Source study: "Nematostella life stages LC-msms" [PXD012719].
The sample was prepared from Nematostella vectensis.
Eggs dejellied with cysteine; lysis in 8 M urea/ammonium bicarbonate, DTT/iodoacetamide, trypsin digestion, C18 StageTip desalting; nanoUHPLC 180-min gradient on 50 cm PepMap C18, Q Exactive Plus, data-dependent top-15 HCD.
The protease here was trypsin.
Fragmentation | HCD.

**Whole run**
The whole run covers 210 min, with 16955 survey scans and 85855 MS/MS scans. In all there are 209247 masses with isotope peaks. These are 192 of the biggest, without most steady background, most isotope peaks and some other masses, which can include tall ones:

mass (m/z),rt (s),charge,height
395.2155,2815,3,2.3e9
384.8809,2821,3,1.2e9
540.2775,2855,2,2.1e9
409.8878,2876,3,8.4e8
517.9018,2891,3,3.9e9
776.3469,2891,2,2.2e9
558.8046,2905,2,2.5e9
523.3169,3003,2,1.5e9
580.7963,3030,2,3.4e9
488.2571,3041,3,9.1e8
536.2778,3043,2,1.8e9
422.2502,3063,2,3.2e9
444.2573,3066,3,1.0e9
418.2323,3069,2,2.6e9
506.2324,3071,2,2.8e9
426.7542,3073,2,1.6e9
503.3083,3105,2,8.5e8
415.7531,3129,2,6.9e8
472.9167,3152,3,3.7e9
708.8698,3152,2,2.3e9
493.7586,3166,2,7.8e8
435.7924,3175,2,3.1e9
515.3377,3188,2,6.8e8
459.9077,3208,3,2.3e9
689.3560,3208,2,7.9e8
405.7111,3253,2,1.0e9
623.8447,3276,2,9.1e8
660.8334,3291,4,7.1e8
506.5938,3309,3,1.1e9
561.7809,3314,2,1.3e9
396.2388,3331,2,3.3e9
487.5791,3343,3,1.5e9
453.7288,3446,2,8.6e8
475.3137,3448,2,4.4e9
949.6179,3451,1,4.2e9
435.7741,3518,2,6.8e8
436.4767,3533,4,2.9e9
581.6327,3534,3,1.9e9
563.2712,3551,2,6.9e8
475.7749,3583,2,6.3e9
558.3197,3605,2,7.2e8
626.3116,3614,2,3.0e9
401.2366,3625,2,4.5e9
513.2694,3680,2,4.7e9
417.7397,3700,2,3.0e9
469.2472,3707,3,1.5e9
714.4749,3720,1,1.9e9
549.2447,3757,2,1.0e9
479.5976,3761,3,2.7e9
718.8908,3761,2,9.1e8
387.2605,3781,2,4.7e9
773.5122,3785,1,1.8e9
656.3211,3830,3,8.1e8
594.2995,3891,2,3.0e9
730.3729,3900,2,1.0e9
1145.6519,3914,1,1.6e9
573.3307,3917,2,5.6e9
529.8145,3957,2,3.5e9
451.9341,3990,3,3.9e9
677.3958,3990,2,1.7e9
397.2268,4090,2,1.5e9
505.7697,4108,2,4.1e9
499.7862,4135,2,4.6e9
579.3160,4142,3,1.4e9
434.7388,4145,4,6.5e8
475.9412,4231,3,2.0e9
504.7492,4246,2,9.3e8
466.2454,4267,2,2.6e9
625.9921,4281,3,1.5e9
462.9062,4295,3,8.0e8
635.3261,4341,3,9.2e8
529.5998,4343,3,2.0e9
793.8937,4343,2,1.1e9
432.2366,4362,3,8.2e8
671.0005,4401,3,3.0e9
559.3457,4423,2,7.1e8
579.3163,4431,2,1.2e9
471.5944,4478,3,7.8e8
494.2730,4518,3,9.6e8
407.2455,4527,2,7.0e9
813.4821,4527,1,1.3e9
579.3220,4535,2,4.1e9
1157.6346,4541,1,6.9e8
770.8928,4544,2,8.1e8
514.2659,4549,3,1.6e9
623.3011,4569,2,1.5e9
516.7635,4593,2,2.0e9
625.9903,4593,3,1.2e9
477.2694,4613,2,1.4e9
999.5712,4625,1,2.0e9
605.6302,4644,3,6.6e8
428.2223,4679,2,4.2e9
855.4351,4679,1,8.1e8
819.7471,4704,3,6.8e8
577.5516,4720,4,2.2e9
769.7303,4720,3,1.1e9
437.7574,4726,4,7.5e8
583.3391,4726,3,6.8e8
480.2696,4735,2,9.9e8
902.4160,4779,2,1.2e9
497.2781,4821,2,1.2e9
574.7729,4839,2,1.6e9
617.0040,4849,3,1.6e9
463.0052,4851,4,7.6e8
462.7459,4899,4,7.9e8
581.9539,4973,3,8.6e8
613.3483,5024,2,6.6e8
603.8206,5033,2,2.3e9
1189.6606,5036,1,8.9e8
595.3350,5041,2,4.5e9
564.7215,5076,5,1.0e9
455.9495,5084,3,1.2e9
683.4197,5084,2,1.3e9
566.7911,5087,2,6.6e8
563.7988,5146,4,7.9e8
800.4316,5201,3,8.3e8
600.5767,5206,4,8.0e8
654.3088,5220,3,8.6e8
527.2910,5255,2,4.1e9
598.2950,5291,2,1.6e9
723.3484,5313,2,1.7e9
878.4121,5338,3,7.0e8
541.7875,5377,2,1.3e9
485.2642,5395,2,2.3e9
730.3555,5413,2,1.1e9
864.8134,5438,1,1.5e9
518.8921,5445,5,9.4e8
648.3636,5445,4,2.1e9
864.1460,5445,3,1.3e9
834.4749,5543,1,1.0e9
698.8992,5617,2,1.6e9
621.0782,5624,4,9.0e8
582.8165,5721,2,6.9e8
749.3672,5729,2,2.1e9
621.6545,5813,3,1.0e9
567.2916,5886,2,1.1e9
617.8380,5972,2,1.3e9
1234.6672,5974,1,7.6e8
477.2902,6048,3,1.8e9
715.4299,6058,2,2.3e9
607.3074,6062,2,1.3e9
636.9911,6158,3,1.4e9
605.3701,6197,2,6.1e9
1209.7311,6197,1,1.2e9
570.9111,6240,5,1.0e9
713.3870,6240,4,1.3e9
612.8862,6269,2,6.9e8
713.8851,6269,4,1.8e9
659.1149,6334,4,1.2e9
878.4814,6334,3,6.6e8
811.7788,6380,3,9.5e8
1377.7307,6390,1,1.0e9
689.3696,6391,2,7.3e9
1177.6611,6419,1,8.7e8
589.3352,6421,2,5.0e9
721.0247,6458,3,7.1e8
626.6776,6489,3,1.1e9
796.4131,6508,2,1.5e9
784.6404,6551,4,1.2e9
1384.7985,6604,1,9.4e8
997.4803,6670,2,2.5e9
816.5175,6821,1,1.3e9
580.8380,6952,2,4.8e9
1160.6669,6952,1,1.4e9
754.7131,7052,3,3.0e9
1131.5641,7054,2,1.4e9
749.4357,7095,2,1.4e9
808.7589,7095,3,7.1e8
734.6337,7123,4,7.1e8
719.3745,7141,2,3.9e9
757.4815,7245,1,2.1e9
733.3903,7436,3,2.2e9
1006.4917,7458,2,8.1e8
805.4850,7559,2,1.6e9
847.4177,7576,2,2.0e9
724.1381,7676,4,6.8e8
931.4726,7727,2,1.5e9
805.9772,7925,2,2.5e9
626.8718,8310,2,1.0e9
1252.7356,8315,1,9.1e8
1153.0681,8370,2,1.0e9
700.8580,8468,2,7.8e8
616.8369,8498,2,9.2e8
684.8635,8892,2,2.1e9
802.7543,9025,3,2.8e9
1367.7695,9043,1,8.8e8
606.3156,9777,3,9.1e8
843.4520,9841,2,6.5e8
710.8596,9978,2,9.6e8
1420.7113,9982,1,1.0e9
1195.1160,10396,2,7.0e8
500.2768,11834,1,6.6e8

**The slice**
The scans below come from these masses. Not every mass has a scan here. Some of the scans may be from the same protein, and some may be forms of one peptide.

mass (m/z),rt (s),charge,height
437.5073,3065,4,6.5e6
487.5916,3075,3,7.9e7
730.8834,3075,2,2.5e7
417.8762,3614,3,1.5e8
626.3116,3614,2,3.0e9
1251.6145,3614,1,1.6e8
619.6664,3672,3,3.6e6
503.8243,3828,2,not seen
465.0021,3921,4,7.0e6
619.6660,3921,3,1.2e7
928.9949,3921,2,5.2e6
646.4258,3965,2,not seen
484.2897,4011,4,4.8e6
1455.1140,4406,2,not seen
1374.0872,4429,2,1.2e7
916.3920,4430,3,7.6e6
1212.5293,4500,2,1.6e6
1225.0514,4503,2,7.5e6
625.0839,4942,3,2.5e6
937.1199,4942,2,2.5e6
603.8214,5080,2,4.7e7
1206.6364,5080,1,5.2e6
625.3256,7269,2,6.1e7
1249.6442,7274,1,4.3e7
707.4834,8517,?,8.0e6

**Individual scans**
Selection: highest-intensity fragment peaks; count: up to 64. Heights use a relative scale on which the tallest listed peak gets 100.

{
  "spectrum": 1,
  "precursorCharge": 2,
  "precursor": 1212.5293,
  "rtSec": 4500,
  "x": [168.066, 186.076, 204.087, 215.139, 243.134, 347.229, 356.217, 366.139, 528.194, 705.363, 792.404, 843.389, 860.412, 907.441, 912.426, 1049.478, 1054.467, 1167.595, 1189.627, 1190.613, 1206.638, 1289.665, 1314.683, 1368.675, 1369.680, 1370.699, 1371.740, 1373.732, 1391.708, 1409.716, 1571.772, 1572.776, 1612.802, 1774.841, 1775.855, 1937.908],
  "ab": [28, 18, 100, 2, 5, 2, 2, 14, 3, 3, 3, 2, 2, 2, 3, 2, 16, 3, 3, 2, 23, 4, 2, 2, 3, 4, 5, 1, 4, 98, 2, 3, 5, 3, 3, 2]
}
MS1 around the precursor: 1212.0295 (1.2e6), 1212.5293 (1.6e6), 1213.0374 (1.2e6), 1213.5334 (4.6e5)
Best match: LELFDN(HexNAc2Hex5)QSIK via the M+1 peak - 90%
What each peak is: {"y3": 347.229, "b2": 243.134, "b3": 356.217, "b7": 860.412, "b7-NH3": 843.389, "a2": 215.139, "HexNAc-2H2O": 168.066, "HexNAc-H2O": 186.076, "HexNAc": 204.087, "HexHexNAc": 366.139, "Hex2HexNAc": 528.194, "Y1 2+": 705.363, "Y0": 1206.638, "Y1": 1409.716, "Y2": 1612.802, "Y3": 1774.841, "Y3 isotope": 1775.855}

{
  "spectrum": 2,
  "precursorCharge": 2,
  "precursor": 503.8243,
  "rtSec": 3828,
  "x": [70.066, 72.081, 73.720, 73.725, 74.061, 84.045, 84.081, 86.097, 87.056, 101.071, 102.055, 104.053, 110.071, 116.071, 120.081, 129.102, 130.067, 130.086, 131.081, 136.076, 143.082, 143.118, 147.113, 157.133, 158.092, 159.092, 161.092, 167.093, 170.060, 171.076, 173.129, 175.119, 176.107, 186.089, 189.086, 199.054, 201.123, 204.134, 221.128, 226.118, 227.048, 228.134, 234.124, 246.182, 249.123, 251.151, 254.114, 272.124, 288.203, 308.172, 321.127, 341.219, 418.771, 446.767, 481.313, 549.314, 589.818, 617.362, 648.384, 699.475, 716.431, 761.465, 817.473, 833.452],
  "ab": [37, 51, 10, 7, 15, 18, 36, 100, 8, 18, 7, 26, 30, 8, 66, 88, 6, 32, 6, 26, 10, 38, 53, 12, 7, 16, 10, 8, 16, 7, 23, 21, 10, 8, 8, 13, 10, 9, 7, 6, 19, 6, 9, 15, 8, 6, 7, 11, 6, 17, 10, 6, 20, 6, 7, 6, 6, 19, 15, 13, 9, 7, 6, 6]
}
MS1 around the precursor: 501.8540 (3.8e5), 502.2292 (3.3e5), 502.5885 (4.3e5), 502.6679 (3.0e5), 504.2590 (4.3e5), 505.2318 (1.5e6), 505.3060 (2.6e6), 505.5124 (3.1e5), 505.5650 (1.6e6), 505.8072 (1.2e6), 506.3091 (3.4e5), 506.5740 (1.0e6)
Best match: (cam)-LHLQVIVK - 75% or LH(cam)LQVIVK - 10%
Localization is not certain.
What each peak is for the first candidate: {"y1": 147.113, "y2": 246.182, "y6": 699.475, "y7 2+": 418.771, "b2": 308.172, "b4": 549.314, "b5": 648.384, "b6": 761.465, "y1-H2O": 129.102, "y1-NH3": 130.086, "a1": 143.118, "int LQV": 341.219, "imm(V)": 72.081, "imm(Q-NH3)": 84.045, "imm(K-NH3)": 84.081, "imm(L/I)": 86.097, "imm(Q)": 101.071, "imm(H)": 110.071}

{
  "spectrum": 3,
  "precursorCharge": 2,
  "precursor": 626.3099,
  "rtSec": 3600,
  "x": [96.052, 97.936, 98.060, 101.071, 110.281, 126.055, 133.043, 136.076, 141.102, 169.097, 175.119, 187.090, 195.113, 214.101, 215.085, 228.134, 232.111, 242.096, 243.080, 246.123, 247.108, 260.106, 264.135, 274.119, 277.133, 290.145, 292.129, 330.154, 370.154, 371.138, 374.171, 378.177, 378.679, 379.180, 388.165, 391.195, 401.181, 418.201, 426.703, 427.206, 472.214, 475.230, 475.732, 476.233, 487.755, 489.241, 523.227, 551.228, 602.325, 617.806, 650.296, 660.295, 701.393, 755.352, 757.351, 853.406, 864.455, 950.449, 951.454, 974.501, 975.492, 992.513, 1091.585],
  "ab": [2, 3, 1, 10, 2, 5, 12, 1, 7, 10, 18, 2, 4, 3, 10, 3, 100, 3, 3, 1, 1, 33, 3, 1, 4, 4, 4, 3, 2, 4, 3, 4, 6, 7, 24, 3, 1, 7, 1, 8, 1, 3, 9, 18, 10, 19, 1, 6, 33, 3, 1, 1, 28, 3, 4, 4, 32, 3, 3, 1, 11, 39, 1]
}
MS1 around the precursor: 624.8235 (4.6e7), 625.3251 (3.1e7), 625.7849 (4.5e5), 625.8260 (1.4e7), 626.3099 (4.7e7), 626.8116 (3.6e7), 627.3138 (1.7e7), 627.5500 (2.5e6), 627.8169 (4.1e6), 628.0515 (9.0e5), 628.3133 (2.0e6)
Best match: C(cam)VQYVLAQDR - 99%
What each peak is: {"y1": 175.119, "y2": 290.145, "y3": 418.201, "y4": 489.241, "y5": 602.325, "y6": 701.393, "y7": 864.455, "y8": 992.513, "y9": 1091.585, "b2": 260.106, "b3": 388.165, "b4": 551.228, "b5": 650.296, "y3-NH3": 401.181, "y4-NH3": 472.214, "y8-H2O": 974.501, "y8-NH3": 975.492, "y8-H2O 2+": 487.755, "b2-H2O": 242.096, "b3-H2O": 370.154, "b3-NH3": 371.138, "a1": 133.043, "a2": 232.111, "int VQ": 228.134, "int QY-CO": 264.135, "int QY": 292.129, "int VQY": 391.195, "imm(Q)": 101.071, "imm(Y)": 136.076}

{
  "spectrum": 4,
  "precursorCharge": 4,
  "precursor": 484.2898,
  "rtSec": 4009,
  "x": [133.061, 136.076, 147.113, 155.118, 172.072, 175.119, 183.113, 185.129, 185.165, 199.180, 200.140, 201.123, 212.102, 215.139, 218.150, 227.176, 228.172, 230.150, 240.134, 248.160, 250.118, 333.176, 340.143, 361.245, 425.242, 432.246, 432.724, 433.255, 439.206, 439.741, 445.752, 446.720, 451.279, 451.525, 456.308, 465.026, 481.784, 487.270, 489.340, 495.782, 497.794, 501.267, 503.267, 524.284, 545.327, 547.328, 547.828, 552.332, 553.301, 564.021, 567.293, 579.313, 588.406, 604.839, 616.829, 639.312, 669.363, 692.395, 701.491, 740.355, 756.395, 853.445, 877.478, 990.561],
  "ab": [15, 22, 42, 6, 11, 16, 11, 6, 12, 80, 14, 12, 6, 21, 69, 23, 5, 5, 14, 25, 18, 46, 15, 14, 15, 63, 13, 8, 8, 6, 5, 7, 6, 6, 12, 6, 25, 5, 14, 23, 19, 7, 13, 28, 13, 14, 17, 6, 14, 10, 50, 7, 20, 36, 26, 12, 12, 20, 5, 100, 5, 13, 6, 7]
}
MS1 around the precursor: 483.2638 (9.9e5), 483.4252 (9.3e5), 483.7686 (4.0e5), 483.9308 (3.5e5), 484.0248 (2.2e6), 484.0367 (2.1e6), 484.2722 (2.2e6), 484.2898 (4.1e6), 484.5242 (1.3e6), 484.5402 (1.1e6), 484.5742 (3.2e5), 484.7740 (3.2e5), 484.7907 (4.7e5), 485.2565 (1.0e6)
Best match: DQQNRLHLQVIVKITK via the M+1 peak - 99%
What each peak is: {"y1": 147.113, "y2": 248.160, "y3": 361.245, "y4": 489.340, "y5": 588.406, "y6": 701.491, "y14 3+": 564.021, "b7 2+": 446.720, "b8 2+": 503.267, "b9 2+": 567.293, "b10 2+": 616.829, "y2-H2O": 230.150}

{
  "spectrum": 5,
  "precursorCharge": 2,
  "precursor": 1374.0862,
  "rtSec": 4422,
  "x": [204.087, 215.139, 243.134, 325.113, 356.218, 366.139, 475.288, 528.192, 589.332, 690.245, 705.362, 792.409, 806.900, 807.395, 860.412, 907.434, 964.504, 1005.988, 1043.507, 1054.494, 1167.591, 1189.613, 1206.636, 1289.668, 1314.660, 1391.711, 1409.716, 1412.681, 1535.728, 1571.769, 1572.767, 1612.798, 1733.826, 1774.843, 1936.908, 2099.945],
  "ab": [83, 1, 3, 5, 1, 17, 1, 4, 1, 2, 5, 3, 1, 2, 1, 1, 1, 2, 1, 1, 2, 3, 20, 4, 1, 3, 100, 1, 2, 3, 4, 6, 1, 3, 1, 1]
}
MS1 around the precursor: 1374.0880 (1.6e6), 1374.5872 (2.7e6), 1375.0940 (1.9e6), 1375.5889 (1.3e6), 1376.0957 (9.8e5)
Best match: LELFDN(HexNAc2Hex7)QSIK - 90%
What each peak is: {"y4": 475.288, "y5": 589.332, "y8": 964.504, "b2": 243.134, "b3": 356.218, "b7": 860.412, "b9-NH3": 1043.507, "a2": 215.139, "HexNAc": 204.087, "HexHexNAc": 366.139, "Hex2HexNAc": 528.192, "Y1 2+": 705.362, "Y2 2+": 806.900, "Y0": 1206.636, "Y1": 1409.716, "Y2": 1612.798, "Y3": 1774.843, "Y4": 1936.908, "Y2 2+ isotope": 807.395}

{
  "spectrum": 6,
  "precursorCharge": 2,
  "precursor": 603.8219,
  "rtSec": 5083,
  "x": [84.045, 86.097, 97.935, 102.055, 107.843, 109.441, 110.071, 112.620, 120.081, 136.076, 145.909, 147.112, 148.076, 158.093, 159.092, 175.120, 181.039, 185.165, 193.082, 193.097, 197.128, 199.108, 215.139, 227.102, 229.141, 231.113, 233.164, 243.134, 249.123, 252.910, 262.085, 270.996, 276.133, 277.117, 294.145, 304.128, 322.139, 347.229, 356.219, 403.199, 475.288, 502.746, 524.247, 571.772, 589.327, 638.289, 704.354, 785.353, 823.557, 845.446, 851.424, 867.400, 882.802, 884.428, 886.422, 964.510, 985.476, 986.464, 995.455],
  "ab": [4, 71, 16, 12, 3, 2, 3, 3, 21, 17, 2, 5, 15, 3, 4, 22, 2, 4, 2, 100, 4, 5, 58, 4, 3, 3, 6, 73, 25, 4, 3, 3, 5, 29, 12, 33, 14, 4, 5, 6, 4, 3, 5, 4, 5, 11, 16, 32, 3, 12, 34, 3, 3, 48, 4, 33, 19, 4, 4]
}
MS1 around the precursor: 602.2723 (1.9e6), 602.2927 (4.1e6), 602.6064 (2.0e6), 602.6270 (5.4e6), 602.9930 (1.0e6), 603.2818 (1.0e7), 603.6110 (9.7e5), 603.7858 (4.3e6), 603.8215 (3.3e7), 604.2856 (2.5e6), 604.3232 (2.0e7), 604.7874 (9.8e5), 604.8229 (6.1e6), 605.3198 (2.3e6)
Best match: LELFDNQSIK - 99%
What each peak is: {"y1": 147.112, "y3": 347.229, "y4": 475.288, "y5": 589.327, "y6": 704.354, "y7": 851.424, "y8": 964.510, "b2": 243.134, "b3": 356.219, "a2": 215.139, "imm(E-H2O)": 84.045, "imm(L/I)": 86.097, "imm(E)": 102.055, "imm(F)": 120.081}

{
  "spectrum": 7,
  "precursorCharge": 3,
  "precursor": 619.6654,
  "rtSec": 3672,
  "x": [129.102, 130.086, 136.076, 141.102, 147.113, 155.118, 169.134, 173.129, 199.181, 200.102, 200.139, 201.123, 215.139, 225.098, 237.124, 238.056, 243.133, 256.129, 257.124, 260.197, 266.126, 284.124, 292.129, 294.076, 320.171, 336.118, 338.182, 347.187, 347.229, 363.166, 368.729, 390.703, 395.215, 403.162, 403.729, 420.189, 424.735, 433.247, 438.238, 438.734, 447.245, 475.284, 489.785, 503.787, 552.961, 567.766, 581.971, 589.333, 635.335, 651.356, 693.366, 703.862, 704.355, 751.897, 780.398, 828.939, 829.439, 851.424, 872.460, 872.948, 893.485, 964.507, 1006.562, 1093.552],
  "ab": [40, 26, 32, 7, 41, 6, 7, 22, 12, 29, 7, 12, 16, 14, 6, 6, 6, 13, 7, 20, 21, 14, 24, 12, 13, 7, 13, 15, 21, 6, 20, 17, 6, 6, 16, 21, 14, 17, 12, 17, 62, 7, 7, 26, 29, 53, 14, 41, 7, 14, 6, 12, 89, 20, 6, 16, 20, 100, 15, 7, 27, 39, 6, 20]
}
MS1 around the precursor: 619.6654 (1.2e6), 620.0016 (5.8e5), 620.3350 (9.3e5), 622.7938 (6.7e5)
Compared with scan 6, this peptide measures about 650.35 Da heavier. The peaks in common include that scan's y1, y3, y4, y5, y6, y7 and y8. Moved by the same mass: scan 6's b2 to 893.485 (b7 here), b3 to 1006.562 (b8 here).
Best match: LTHQK(carb)LELFDNQSIK - 50% or (carb)-LTHQKLELFDNQSIK - 30%
Localization is not certain.
What each peak is for the first candidate: {"y1": 147.113, "y2": 260.197, "y3": 347.229, "y4": 475.284, "y5": 589.333, "y6": 704.355, "y7": 851.424, "y8": 964.507, "y9": 1093.552, "y14 2+": 872.460, "y14 3+": 581.971, "b2": 215.139, "b5": 651.356, "b7": 893.485, "b7 2+": 447.245, "b8": 1006.562, "b8 2+": 503.787, "y1-H2O": 129.102, "y1-NH3": 130.086, "b7-H2O 2+": 438.238, "b7-NH3 2+": 438.734, "int SI-CO": 173.129, "int SI": 201.123, "int LE": 243.133, "int HQ": 266.126}

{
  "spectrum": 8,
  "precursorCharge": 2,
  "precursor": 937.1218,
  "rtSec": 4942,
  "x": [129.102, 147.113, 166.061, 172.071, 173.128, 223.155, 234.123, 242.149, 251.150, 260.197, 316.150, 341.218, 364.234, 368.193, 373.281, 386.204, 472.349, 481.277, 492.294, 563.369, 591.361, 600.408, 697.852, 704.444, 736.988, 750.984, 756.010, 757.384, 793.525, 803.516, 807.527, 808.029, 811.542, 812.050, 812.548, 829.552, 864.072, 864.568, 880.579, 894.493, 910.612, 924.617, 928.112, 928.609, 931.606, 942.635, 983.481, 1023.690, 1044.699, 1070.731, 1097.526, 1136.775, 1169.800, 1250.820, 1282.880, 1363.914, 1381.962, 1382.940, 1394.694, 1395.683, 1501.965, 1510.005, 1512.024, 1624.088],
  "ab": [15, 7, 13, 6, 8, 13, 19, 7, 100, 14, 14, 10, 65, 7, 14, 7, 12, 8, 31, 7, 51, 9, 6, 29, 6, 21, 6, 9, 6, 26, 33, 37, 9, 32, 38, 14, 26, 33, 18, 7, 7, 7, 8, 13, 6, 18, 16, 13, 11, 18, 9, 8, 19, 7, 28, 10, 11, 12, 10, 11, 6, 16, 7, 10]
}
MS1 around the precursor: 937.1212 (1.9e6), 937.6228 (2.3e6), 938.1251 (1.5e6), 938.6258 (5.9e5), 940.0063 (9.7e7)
Best match: LHLQVIVKITKQVIIK - 99%
What each peak is: {"y1": 147.113, "y2": 260.197, "y3": 373.281, "y4": 472.349, "y5": 600.408, "y7": 829.552, "y8": 942.635, "y9": 1070.731, "y10": 1169.800, "y11": 1282.880, "y12": 1381.962, "y13": 1510.005, "y14 2+": 812.050, "y15 2+": 880.579, "b2": 251.150, "b3": 364.234, "b4": 492.294, "b5": 591.361, "b6": 704.444, "b7": 803.516, "b8": 931.606, "b9": 1044.699, "b13 2+": 750.984, "b14 2+": 807.527, "b15 2+": 864.072, "y1-H2O": 129.102, "y7-H2O": 811.542, "y8-H2O": 924.617, "a2": 223.155, "a5": 563.369, "parent-H2O 2+": 928.112, "parent-NH3 2+": 928.609, "int LQ": 242.149, "int LQV": 341.218, "b14 2+ isotope": 808.029, "y14 2+ isotope": 812.548, "b15 2+ isotope": 864.568}

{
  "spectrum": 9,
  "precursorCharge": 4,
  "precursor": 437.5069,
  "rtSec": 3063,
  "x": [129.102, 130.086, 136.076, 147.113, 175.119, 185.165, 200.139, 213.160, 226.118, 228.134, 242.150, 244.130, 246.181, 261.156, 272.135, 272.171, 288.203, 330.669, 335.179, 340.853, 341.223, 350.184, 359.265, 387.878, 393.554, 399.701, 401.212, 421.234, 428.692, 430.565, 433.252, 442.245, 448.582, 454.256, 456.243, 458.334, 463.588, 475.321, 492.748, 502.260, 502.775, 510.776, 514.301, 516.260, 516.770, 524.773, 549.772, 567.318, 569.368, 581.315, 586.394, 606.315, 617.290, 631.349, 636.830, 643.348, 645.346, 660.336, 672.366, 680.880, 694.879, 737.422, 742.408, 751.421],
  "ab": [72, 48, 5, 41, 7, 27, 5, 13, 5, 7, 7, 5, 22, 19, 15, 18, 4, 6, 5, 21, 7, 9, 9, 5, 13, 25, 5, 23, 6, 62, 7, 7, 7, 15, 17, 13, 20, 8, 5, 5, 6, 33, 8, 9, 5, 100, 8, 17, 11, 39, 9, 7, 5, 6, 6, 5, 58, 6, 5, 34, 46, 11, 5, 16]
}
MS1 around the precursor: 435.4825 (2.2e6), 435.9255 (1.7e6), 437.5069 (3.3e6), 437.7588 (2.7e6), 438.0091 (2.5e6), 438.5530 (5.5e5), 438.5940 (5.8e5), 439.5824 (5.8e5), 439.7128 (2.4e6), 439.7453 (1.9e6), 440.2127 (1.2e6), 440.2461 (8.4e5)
Best match: RDQQNRLHLQVIVK - 99%
What each peak is: {"y1": 147.113, "y2": 246.181, "y3": 359.265, "y4": 458.334, "y5": 586.394, "b2": 272.135, "b6 2+": 399.701, "b7 2+": 456.243, "b8 2+": 524.773, "b8 3+": 350.184, "b9 2+": 581.315, "b9 3+": 387.878, "b10 2+": 645.346, "b10 3+": 430.565, "b11 2+": 694.879, "b11 3+": 463.588, "b12 2+": 751.421, "y1-H2O": 129.102, "y1-NH3": 130.086, "y5-NH3": 569.368, "b8-NH3 2+": 516.260, "b10-NH3 2+": 636.830, "parent-NH3 4+": 433.252, "int VI-CO": 185.165, "int QV-CO": 200.139, "int VI": 213.160, "int QV": 228.134, "int LQ": 242.150}

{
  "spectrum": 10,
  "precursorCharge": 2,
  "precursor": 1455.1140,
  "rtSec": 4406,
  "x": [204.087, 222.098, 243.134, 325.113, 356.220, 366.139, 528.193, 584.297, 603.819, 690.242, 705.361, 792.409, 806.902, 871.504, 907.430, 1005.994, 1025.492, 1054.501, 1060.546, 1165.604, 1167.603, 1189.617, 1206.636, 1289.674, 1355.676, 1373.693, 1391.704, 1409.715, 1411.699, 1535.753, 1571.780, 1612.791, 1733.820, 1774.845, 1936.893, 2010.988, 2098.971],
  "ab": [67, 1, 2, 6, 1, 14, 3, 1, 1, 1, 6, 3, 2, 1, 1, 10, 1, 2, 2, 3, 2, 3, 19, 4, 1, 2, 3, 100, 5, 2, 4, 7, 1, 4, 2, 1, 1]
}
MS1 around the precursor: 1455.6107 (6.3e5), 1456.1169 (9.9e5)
Best match: LELFDN(HexNAc2Hex8)QSIK - 90%
What each peak is: {"b2": 243.134, "b3": 356.220, "b9": 1060.546, "HexNAc": 204.087, "HexHexNAc": 366.139, "Hex2HexNAc": 528.193, "Y0 2+": 603.819, "Y1 2+": 705.361, "Y2 2+": 806.902, "Y0": 1206.636, "Y1": 1409.715, "Y2": 1612.791, "Y3": 1774.845, "Y4": 1936.893, "Y5": 2098.971}

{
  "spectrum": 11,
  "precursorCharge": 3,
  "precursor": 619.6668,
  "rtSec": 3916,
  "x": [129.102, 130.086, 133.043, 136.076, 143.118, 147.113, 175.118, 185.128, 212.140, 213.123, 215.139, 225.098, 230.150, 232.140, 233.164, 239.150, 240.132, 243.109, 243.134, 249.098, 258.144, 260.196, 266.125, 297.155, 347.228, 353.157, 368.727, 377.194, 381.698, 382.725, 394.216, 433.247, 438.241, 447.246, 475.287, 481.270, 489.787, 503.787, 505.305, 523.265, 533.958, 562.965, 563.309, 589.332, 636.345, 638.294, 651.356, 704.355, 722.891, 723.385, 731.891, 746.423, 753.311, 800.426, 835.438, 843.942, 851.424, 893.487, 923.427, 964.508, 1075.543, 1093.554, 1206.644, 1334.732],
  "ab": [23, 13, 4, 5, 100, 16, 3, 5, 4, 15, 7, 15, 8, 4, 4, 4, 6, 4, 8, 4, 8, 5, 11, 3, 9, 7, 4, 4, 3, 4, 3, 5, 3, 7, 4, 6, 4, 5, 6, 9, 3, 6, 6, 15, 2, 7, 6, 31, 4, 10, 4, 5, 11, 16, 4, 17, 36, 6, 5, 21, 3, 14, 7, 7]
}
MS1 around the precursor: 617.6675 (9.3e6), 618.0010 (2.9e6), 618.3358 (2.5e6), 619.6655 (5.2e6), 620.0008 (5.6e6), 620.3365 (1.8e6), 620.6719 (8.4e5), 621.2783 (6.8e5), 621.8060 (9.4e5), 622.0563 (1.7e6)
Relative to scan 6, the neutral mass is about 650.35 Da heavier. Recurring here: that scan's y1, y3, y4, y5, y6, y7 and y8. Shifted by that mass: that scan's b2 to 893.487 (b7 here).
Best match: (carb)-LTHQKLELFDNQSIK - 85%
What each peak is: {"y1": 147.113, "y2": 260.196, "y3": 347.228, "y4": 475.287, "y5": 589.332, "y6": 704.355, "y7": 851.424, "y8": 964.508, "y9": 1093.554, "y10": 1206.644, "y11": 1334.732, "y12 2+": 731.891, "y13 2+": 800.426, "y13 3+": 533.958, "b2": 258.144, "b4": 523.265, "b5": 651.356, "b6 2+": 382.725, "b7": 893.487, "b7 2+": 447.246, "b8 2+": 503.787, "y1-NH3": 130.086, "y9-H2O": 1075.543, "y12-H2O 2+": 722.891, "y12-NH3 2+": 723.385, "b2-H2O": 240.132, "b3-H2O": 377.194, "b6-H2O": 746.423, "b7-H2O 2+": 438.241, "a1": 129.102, "a2": 230.150, "int LE-CO": 215.139, "int NQ": 243.109, "int LE": 243.134, "int HQ": 266.125}

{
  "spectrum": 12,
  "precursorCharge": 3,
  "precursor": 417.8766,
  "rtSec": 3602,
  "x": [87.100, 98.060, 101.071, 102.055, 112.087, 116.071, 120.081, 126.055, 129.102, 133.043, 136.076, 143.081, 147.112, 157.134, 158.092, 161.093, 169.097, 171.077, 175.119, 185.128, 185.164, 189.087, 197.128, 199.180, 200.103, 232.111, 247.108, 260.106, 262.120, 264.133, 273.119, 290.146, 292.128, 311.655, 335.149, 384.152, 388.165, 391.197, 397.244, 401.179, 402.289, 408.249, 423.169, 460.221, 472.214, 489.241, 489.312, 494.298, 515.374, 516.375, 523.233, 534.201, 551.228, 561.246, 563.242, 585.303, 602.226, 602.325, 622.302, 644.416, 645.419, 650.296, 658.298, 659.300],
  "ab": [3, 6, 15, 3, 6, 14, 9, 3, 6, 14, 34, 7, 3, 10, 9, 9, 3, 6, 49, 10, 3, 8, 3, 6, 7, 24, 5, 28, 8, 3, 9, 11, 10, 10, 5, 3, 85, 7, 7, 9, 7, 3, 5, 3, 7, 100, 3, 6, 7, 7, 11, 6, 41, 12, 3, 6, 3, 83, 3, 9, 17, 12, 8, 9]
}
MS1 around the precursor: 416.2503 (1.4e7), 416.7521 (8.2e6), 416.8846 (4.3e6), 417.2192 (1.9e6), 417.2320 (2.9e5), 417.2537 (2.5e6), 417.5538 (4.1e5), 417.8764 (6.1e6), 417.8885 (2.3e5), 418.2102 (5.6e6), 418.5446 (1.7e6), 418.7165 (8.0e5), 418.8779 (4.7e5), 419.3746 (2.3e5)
Same neutral mass as scan 3, in a different charge state and at about the same time. Recurring here: that scan's b2, b3, b4, b5, y1, y2, y4 and y5.
Best match: C(cam)VQYVLAQDR - 99%
What each peak is: {"y1": 175.119, "y2": 290.146, "y4": 489.241, "y5": 602.325, "b2": 260.106, "b3": 388.165, "b4": 551.228, "b5": 650.296, "y1-NH3": 158.092, "y2-NH3": 273.119, "y3-NH3": 401.179, "y4-NH3": 472.214, "y5-NH3": 585.303, "b4-NH3": 534.201, "a1": 133.043, "a2": 232.111, "a4": 523.233, "a5": 622.302, "int LA-CO": 157.134, "int LA": 185.128, "int AQ": 200.103, "int QY-CO": 264.133, "int QY": 292.128, "int VQY": 391.197, "imm(Q)": 101.071, "imm(R-NH3)": 112.087, "imm(Y)": 136.076}

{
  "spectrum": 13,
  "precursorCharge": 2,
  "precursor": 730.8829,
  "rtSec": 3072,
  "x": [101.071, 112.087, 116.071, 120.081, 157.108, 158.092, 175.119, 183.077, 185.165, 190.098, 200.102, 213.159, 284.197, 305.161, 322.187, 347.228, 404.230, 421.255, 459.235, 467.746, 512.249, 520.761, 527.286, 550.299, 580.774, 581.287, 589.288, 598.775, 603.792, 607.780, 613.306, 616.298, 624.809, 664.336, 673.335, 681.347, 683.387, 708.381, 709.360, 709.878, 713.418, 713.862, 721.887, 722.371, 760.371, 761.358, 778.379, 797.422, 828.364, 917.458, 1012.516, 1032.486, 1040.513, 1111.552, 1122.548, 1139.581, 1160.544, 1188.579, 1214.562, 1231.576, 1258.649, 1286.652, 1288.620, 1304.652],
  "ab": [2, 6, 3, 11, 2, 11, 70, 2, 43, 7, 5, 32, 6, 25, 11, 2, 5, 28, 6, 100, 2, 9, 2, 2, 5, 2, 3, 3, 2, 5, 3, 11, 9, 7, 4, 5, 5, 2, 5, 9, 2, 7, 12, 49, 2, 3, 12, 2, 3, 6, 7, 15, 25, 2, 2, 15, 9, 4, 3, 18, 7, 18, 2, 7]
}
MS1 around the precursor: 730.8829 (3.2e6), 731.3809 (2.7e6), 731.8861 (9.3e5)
Best match: VLAQDRNNEVFR - 99%
What each peak is: {"y1": 175.119, "y2": 322.187, "y3": 421.255, "y4": 550.299, "y5": 664.336, "y6": 778.379, "y7 2+": 467.746, "y9 2+": 589.288, "y10 2+": 624.809, "y11 2+": 681.347, "b2": 213.159, "b3": 284.197, "b5": 527.286, "b6": 683.387, "b7": 797.422, "b9": 1040.513, "b9 2+": 520.761, "b10": 1139.581, "b11": 1286.652, "y1-H2O": 157.108, "y1-NH3": 158.092, "y2-NH3": 305.161, "y3-NH3": 404.230, "y6-H2O": 760.371, "y6-NH3": 761.358, "y7-NH3": 917.458, "y7-NH3 2+": 459.235, "y8-NH3": 1032.486, "y9-NH3": 1160.544, "y9-NH3 2+": 580.774, "y10-NH3": 1231.576, "y10-NH3 2+": 616.298, "b9-NH3 2+": 512.249, "b10-NH3": 1122.548, "a2": 185.165, "a9": 1012.516, "a11": 1258.649, "parent-H2O 2+": 721.887, "parent-NH3 2+": 722.371, "int AQ": 200.102, "imm(Q)": 101.071, "imm(R-NH3)": 112.087, "imm(F)": 120.081}

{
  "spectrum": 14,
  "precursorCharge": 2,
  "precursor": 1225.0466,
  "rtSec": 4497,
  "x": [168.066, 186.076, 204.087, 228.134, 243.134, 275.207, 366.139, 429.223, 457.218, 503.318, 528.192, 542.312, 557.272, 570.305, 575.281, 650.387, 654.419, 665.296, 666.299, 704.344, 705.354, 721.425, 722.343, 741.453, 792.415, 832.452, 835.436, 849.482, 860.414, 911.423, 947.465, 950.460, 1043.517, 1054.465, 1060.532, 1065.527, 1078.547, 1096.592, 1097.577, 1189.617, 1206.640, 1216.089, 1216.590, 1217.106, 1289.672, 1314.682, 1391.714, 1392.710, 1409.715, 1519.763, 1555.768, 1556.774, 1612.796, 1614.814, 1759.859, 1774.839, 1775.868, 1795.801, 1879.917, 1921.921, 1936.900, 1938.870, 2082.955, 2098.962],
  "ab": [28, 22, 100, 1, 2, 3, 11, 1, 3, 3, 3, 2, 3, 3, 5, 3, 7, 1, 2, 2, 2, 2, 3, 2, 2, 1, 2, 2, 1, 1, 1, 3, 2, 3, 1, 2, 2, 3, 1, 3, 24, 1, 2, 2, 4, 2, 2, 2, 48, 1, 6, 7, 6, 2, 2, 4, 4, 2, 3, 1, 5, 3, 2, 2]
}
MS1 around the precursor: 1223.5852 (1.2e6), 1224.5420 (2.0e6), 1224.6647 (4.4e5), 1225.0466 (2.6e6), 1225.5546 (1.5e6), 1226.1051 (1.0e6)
Best match: LELFDN(HexNAc3Hex3Fuc1)QSIK via the M+1 peak - 90%
What each peak is: {"b2": 243.134, "b7": 860.414, "b9": 1060.532, "HexNAc-2H2O": 168.066, "HexNAc-H2O": 186.076, "HexNAc": 204.087, "HexHexNAc": 366.139, "Hex2HexNAc": 528.192, "Y0": 1206.640, "Y1": 1409.715, "Y1+Fuc": 1555.768, "Y2": 1612.796, "Y3": 1774.839, "Y4": 1936.900, "Y5": 2098.962, "Y1+Fuc isotope": 1556.774}

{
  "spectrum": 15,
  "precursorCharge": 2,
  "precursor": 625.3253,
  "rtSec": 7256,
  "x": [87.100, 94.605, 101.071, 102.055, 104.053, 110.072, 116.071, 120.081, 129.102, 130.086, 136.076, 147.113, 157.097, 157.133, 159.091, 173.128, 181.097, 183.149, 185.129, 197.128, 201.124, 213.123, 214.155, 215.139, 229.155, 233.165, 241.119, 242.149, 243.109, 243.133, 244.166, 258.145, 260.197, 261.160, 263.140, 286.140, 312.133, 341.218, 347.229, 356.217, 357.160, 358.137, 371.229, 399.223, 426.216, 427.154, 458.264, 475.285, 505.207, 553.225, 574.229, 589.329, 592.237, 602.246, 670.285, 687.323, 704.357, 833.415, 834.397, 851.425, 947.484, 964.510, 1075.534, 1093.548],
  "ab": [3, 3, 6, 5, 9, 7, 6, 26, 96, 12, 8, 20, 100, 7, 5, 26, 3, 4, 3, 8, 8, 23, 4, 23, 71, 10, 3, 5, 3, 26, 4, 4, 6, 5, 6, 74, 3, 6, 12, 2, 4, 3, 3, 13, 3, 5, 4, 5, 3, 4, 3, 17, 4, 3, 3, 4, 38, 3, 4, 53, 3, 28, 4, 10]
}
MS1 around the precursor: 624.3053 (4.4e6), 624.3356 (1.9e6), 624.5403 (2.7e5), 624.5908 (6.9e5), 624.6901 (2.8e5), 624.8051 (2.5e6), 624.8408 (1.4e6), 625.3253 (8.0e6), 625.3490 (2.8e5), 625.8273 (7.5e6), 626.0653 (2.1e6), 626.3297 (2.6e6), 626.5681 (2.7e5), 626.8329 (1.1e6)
Compared with scan 6, the neutral mass is about 43.01 Da heavier. The peaks in common include that scan's y1, y3, y4, y5, y6, y7 and y8. Shifted by that mass: scan 6's b2 to 286.140, b3 to 399.223.
Best match: (carb)-LELFDNQSIK - 90%
What each peak is: {"y1": 147.113, "y2": 260.197, "y3": 347.229, "y4": 475.285, "y5": 589.329, "y6": 704.357, "y7": 851.425, "y7 2+": 426.216, "y8": 964.510, "y9": 1093.548, "b1": 157.097, "b2": 286.140, "b3": 399.223, "y1-NH3": 130.086, "y4-NH3": 458.264, "y7-H2O": 833.415, "y7-NH3": 834.397, "y8-NH3": 947.484, "y9-H2O": 1075.534, "a1": 129.102, "a2": 258.145, "a3": 371.229, "int SI-CO": 173.128, "int SI": 201.124, "int EL-CO": 215.139, "int LF-CO": 233.165, "int NQ": 243.109, "int EL": 243.133, "int LF": 261.160, "int DNQ": 358.137, "int FDNQ": 505.207, "imm(Q)": 101.071, "imm(E)": 102.055, "imm(F)": 120.081}

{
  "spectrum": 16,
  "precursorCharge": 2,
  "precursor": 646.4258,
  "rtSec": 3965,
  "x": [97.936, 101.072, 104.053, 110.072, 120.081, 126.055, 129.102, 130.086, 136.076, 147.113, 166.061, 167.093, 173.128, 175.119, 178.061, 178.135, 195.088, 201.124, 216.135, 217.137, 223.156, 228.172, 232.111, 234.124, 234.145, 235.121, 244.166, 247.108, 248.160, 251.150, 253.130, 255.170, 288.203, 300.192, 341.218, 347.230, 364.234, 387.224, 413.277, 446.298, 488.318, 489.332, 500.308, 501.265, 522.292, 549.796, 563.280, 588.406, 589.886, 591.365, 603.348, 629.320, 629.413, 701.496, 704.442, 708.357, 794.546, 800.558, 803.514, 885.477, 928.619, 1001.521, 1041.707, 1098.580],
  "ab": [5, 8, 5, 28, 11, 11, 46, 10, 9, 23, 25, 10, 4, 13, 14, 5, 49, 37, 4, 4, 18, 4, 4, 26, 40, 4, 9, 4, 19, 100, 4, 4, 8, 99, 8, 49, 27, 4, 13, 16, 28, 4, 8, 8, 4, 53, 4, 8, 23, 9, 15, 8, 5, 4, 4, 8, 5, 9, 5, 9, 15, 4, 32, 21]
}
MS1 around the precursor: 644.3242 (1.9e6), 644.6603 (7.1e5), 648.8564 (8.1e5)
Relative to scan 8, the neutral mass is about 581.39 Da lighter. Recurring here: that scan's b2, b3, b5, b6, b7 and y1. Moved by the same mass: that scan's y7 to 248.160 (y2 here), y9 to 489.332 (y4 here), y10 to 588.406 (y5 here), y11 to 701.496 (y6 here), y12 to 800.558 (y7 here).
Best match: LHLQVIVKITK - 99%
What each peak is: {"y1": 147.113, "y2": 248.160, "y4": 489.332, "y5": 588.406, "y6": 701.496, "y7": 800.558, "y8": 928.619, "y9": 1041.707, "y10 2+": 589.886, "b2": 251.150, "b3": 364.234, "b5": 591.365, "b6": 704.442, "b7": 803.514, "y1-H2O": 129.102, "y1-NH3": 130.086, "a2": 223.156, "int LQV": 341.218, "imm(Q)": 101.072, "imm(H)": 110.072}

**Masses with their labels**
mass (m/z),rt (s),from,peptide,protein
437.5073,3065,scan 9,RDQQNRLHLQVIVK,Vitellogenin (A7S177)
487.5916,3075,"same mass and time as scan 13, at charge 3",VLAQDRNNEVFR,Vitellogenin (A7S177)
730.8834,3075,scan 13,VLAQDRNNEVFR,Vitellogenin (A7S177)
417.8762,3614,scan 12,C(cam)VQYVLAQDR,Vitellogenin (A7S177)
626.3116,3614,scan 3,C(cam)VQYVLAQDR,Vitellogenin (A7S177)
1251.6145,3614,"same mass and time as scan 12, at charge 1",C(cam)VQYVLAQDR,Vitellogenin (A7S177)
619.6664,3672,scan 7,LTHQK(carb)LELFDNQSIK (site uncertain),Vitellogenin (A7S177)
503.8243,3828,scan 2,(cam)-LHLQVIVK (site uncertain),Vitellogenin (A7S177)
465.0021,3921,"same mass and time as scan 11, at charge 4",(carb)-LTHQKLELFDNQSIK,Vitellogenin (A7S177)
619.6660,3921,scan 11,(carb)-LTHQKLELFDNQSIK,Vitellogenin (A7S177)
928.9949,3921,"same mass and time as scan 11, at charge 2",(carb)-LTHQKLELFDNQSIK,Vitellogenin (A7S177)
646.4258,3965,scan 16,LHLQVIVKITK,Vitellogenin (A7S177)
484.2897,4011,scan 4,DQQNRLHLQVIVKITK via the M+1 peak,Vitellogenin (A7S177)
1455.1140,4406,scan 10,LELFDN(HexNAc2Hex8)QSIK,Vitellogenin (A7S177)
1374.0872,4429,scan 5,LELFDN(HexNAc2Hex7)QSIK,Vitellogenin (A7S177)
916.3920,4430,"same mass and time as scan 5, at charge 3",LELFDN(HexNAc2Hex7)QSIK,Vitellogenin (A7S177)
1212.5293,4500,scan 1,LELFDN(HexNAc2Hex5)QSIK via the M+1 peak,Vitellogenin (A7S177)
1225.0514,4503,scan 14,LELFDN(HexNAc3Hex3Fuc1)QSIK via the M+1 peak,Vitellogenin (A7S177)
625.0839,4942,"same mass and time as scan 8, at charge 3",LHLQVIVKITKQVIIK,Vitellogenin (A7S177)
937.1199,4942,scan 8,LHLQVIVKITKQVIIK,Vitellogenin (A7S177)
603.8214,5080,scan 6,LELFDNQSIK,Vitellogenin (A7S177)
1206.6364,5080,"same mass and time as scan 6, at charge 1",LELFDNQSIK,Vitellogenin (A7S177)
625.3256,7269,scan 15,(carb)-LELFDNQSIK,Vitellogenin (A7S177)
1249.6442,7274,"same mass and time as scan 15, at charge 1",(carb)-LELFDNQSIK,Vitellogenin (A7S177)
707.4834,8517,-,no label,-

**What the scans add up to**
- Scans 1, 2, 3, 4, 5, 6, 7, 8, 9, 10, 11, 12, 13, 14, 15 and 16: 9 peptides of Vitellogenin (NEMVEDRAFT_v1g205229, A7S177). These scans cover residues 1322-1336, 1344-1359 and 1364-1385 of its 1488 residues.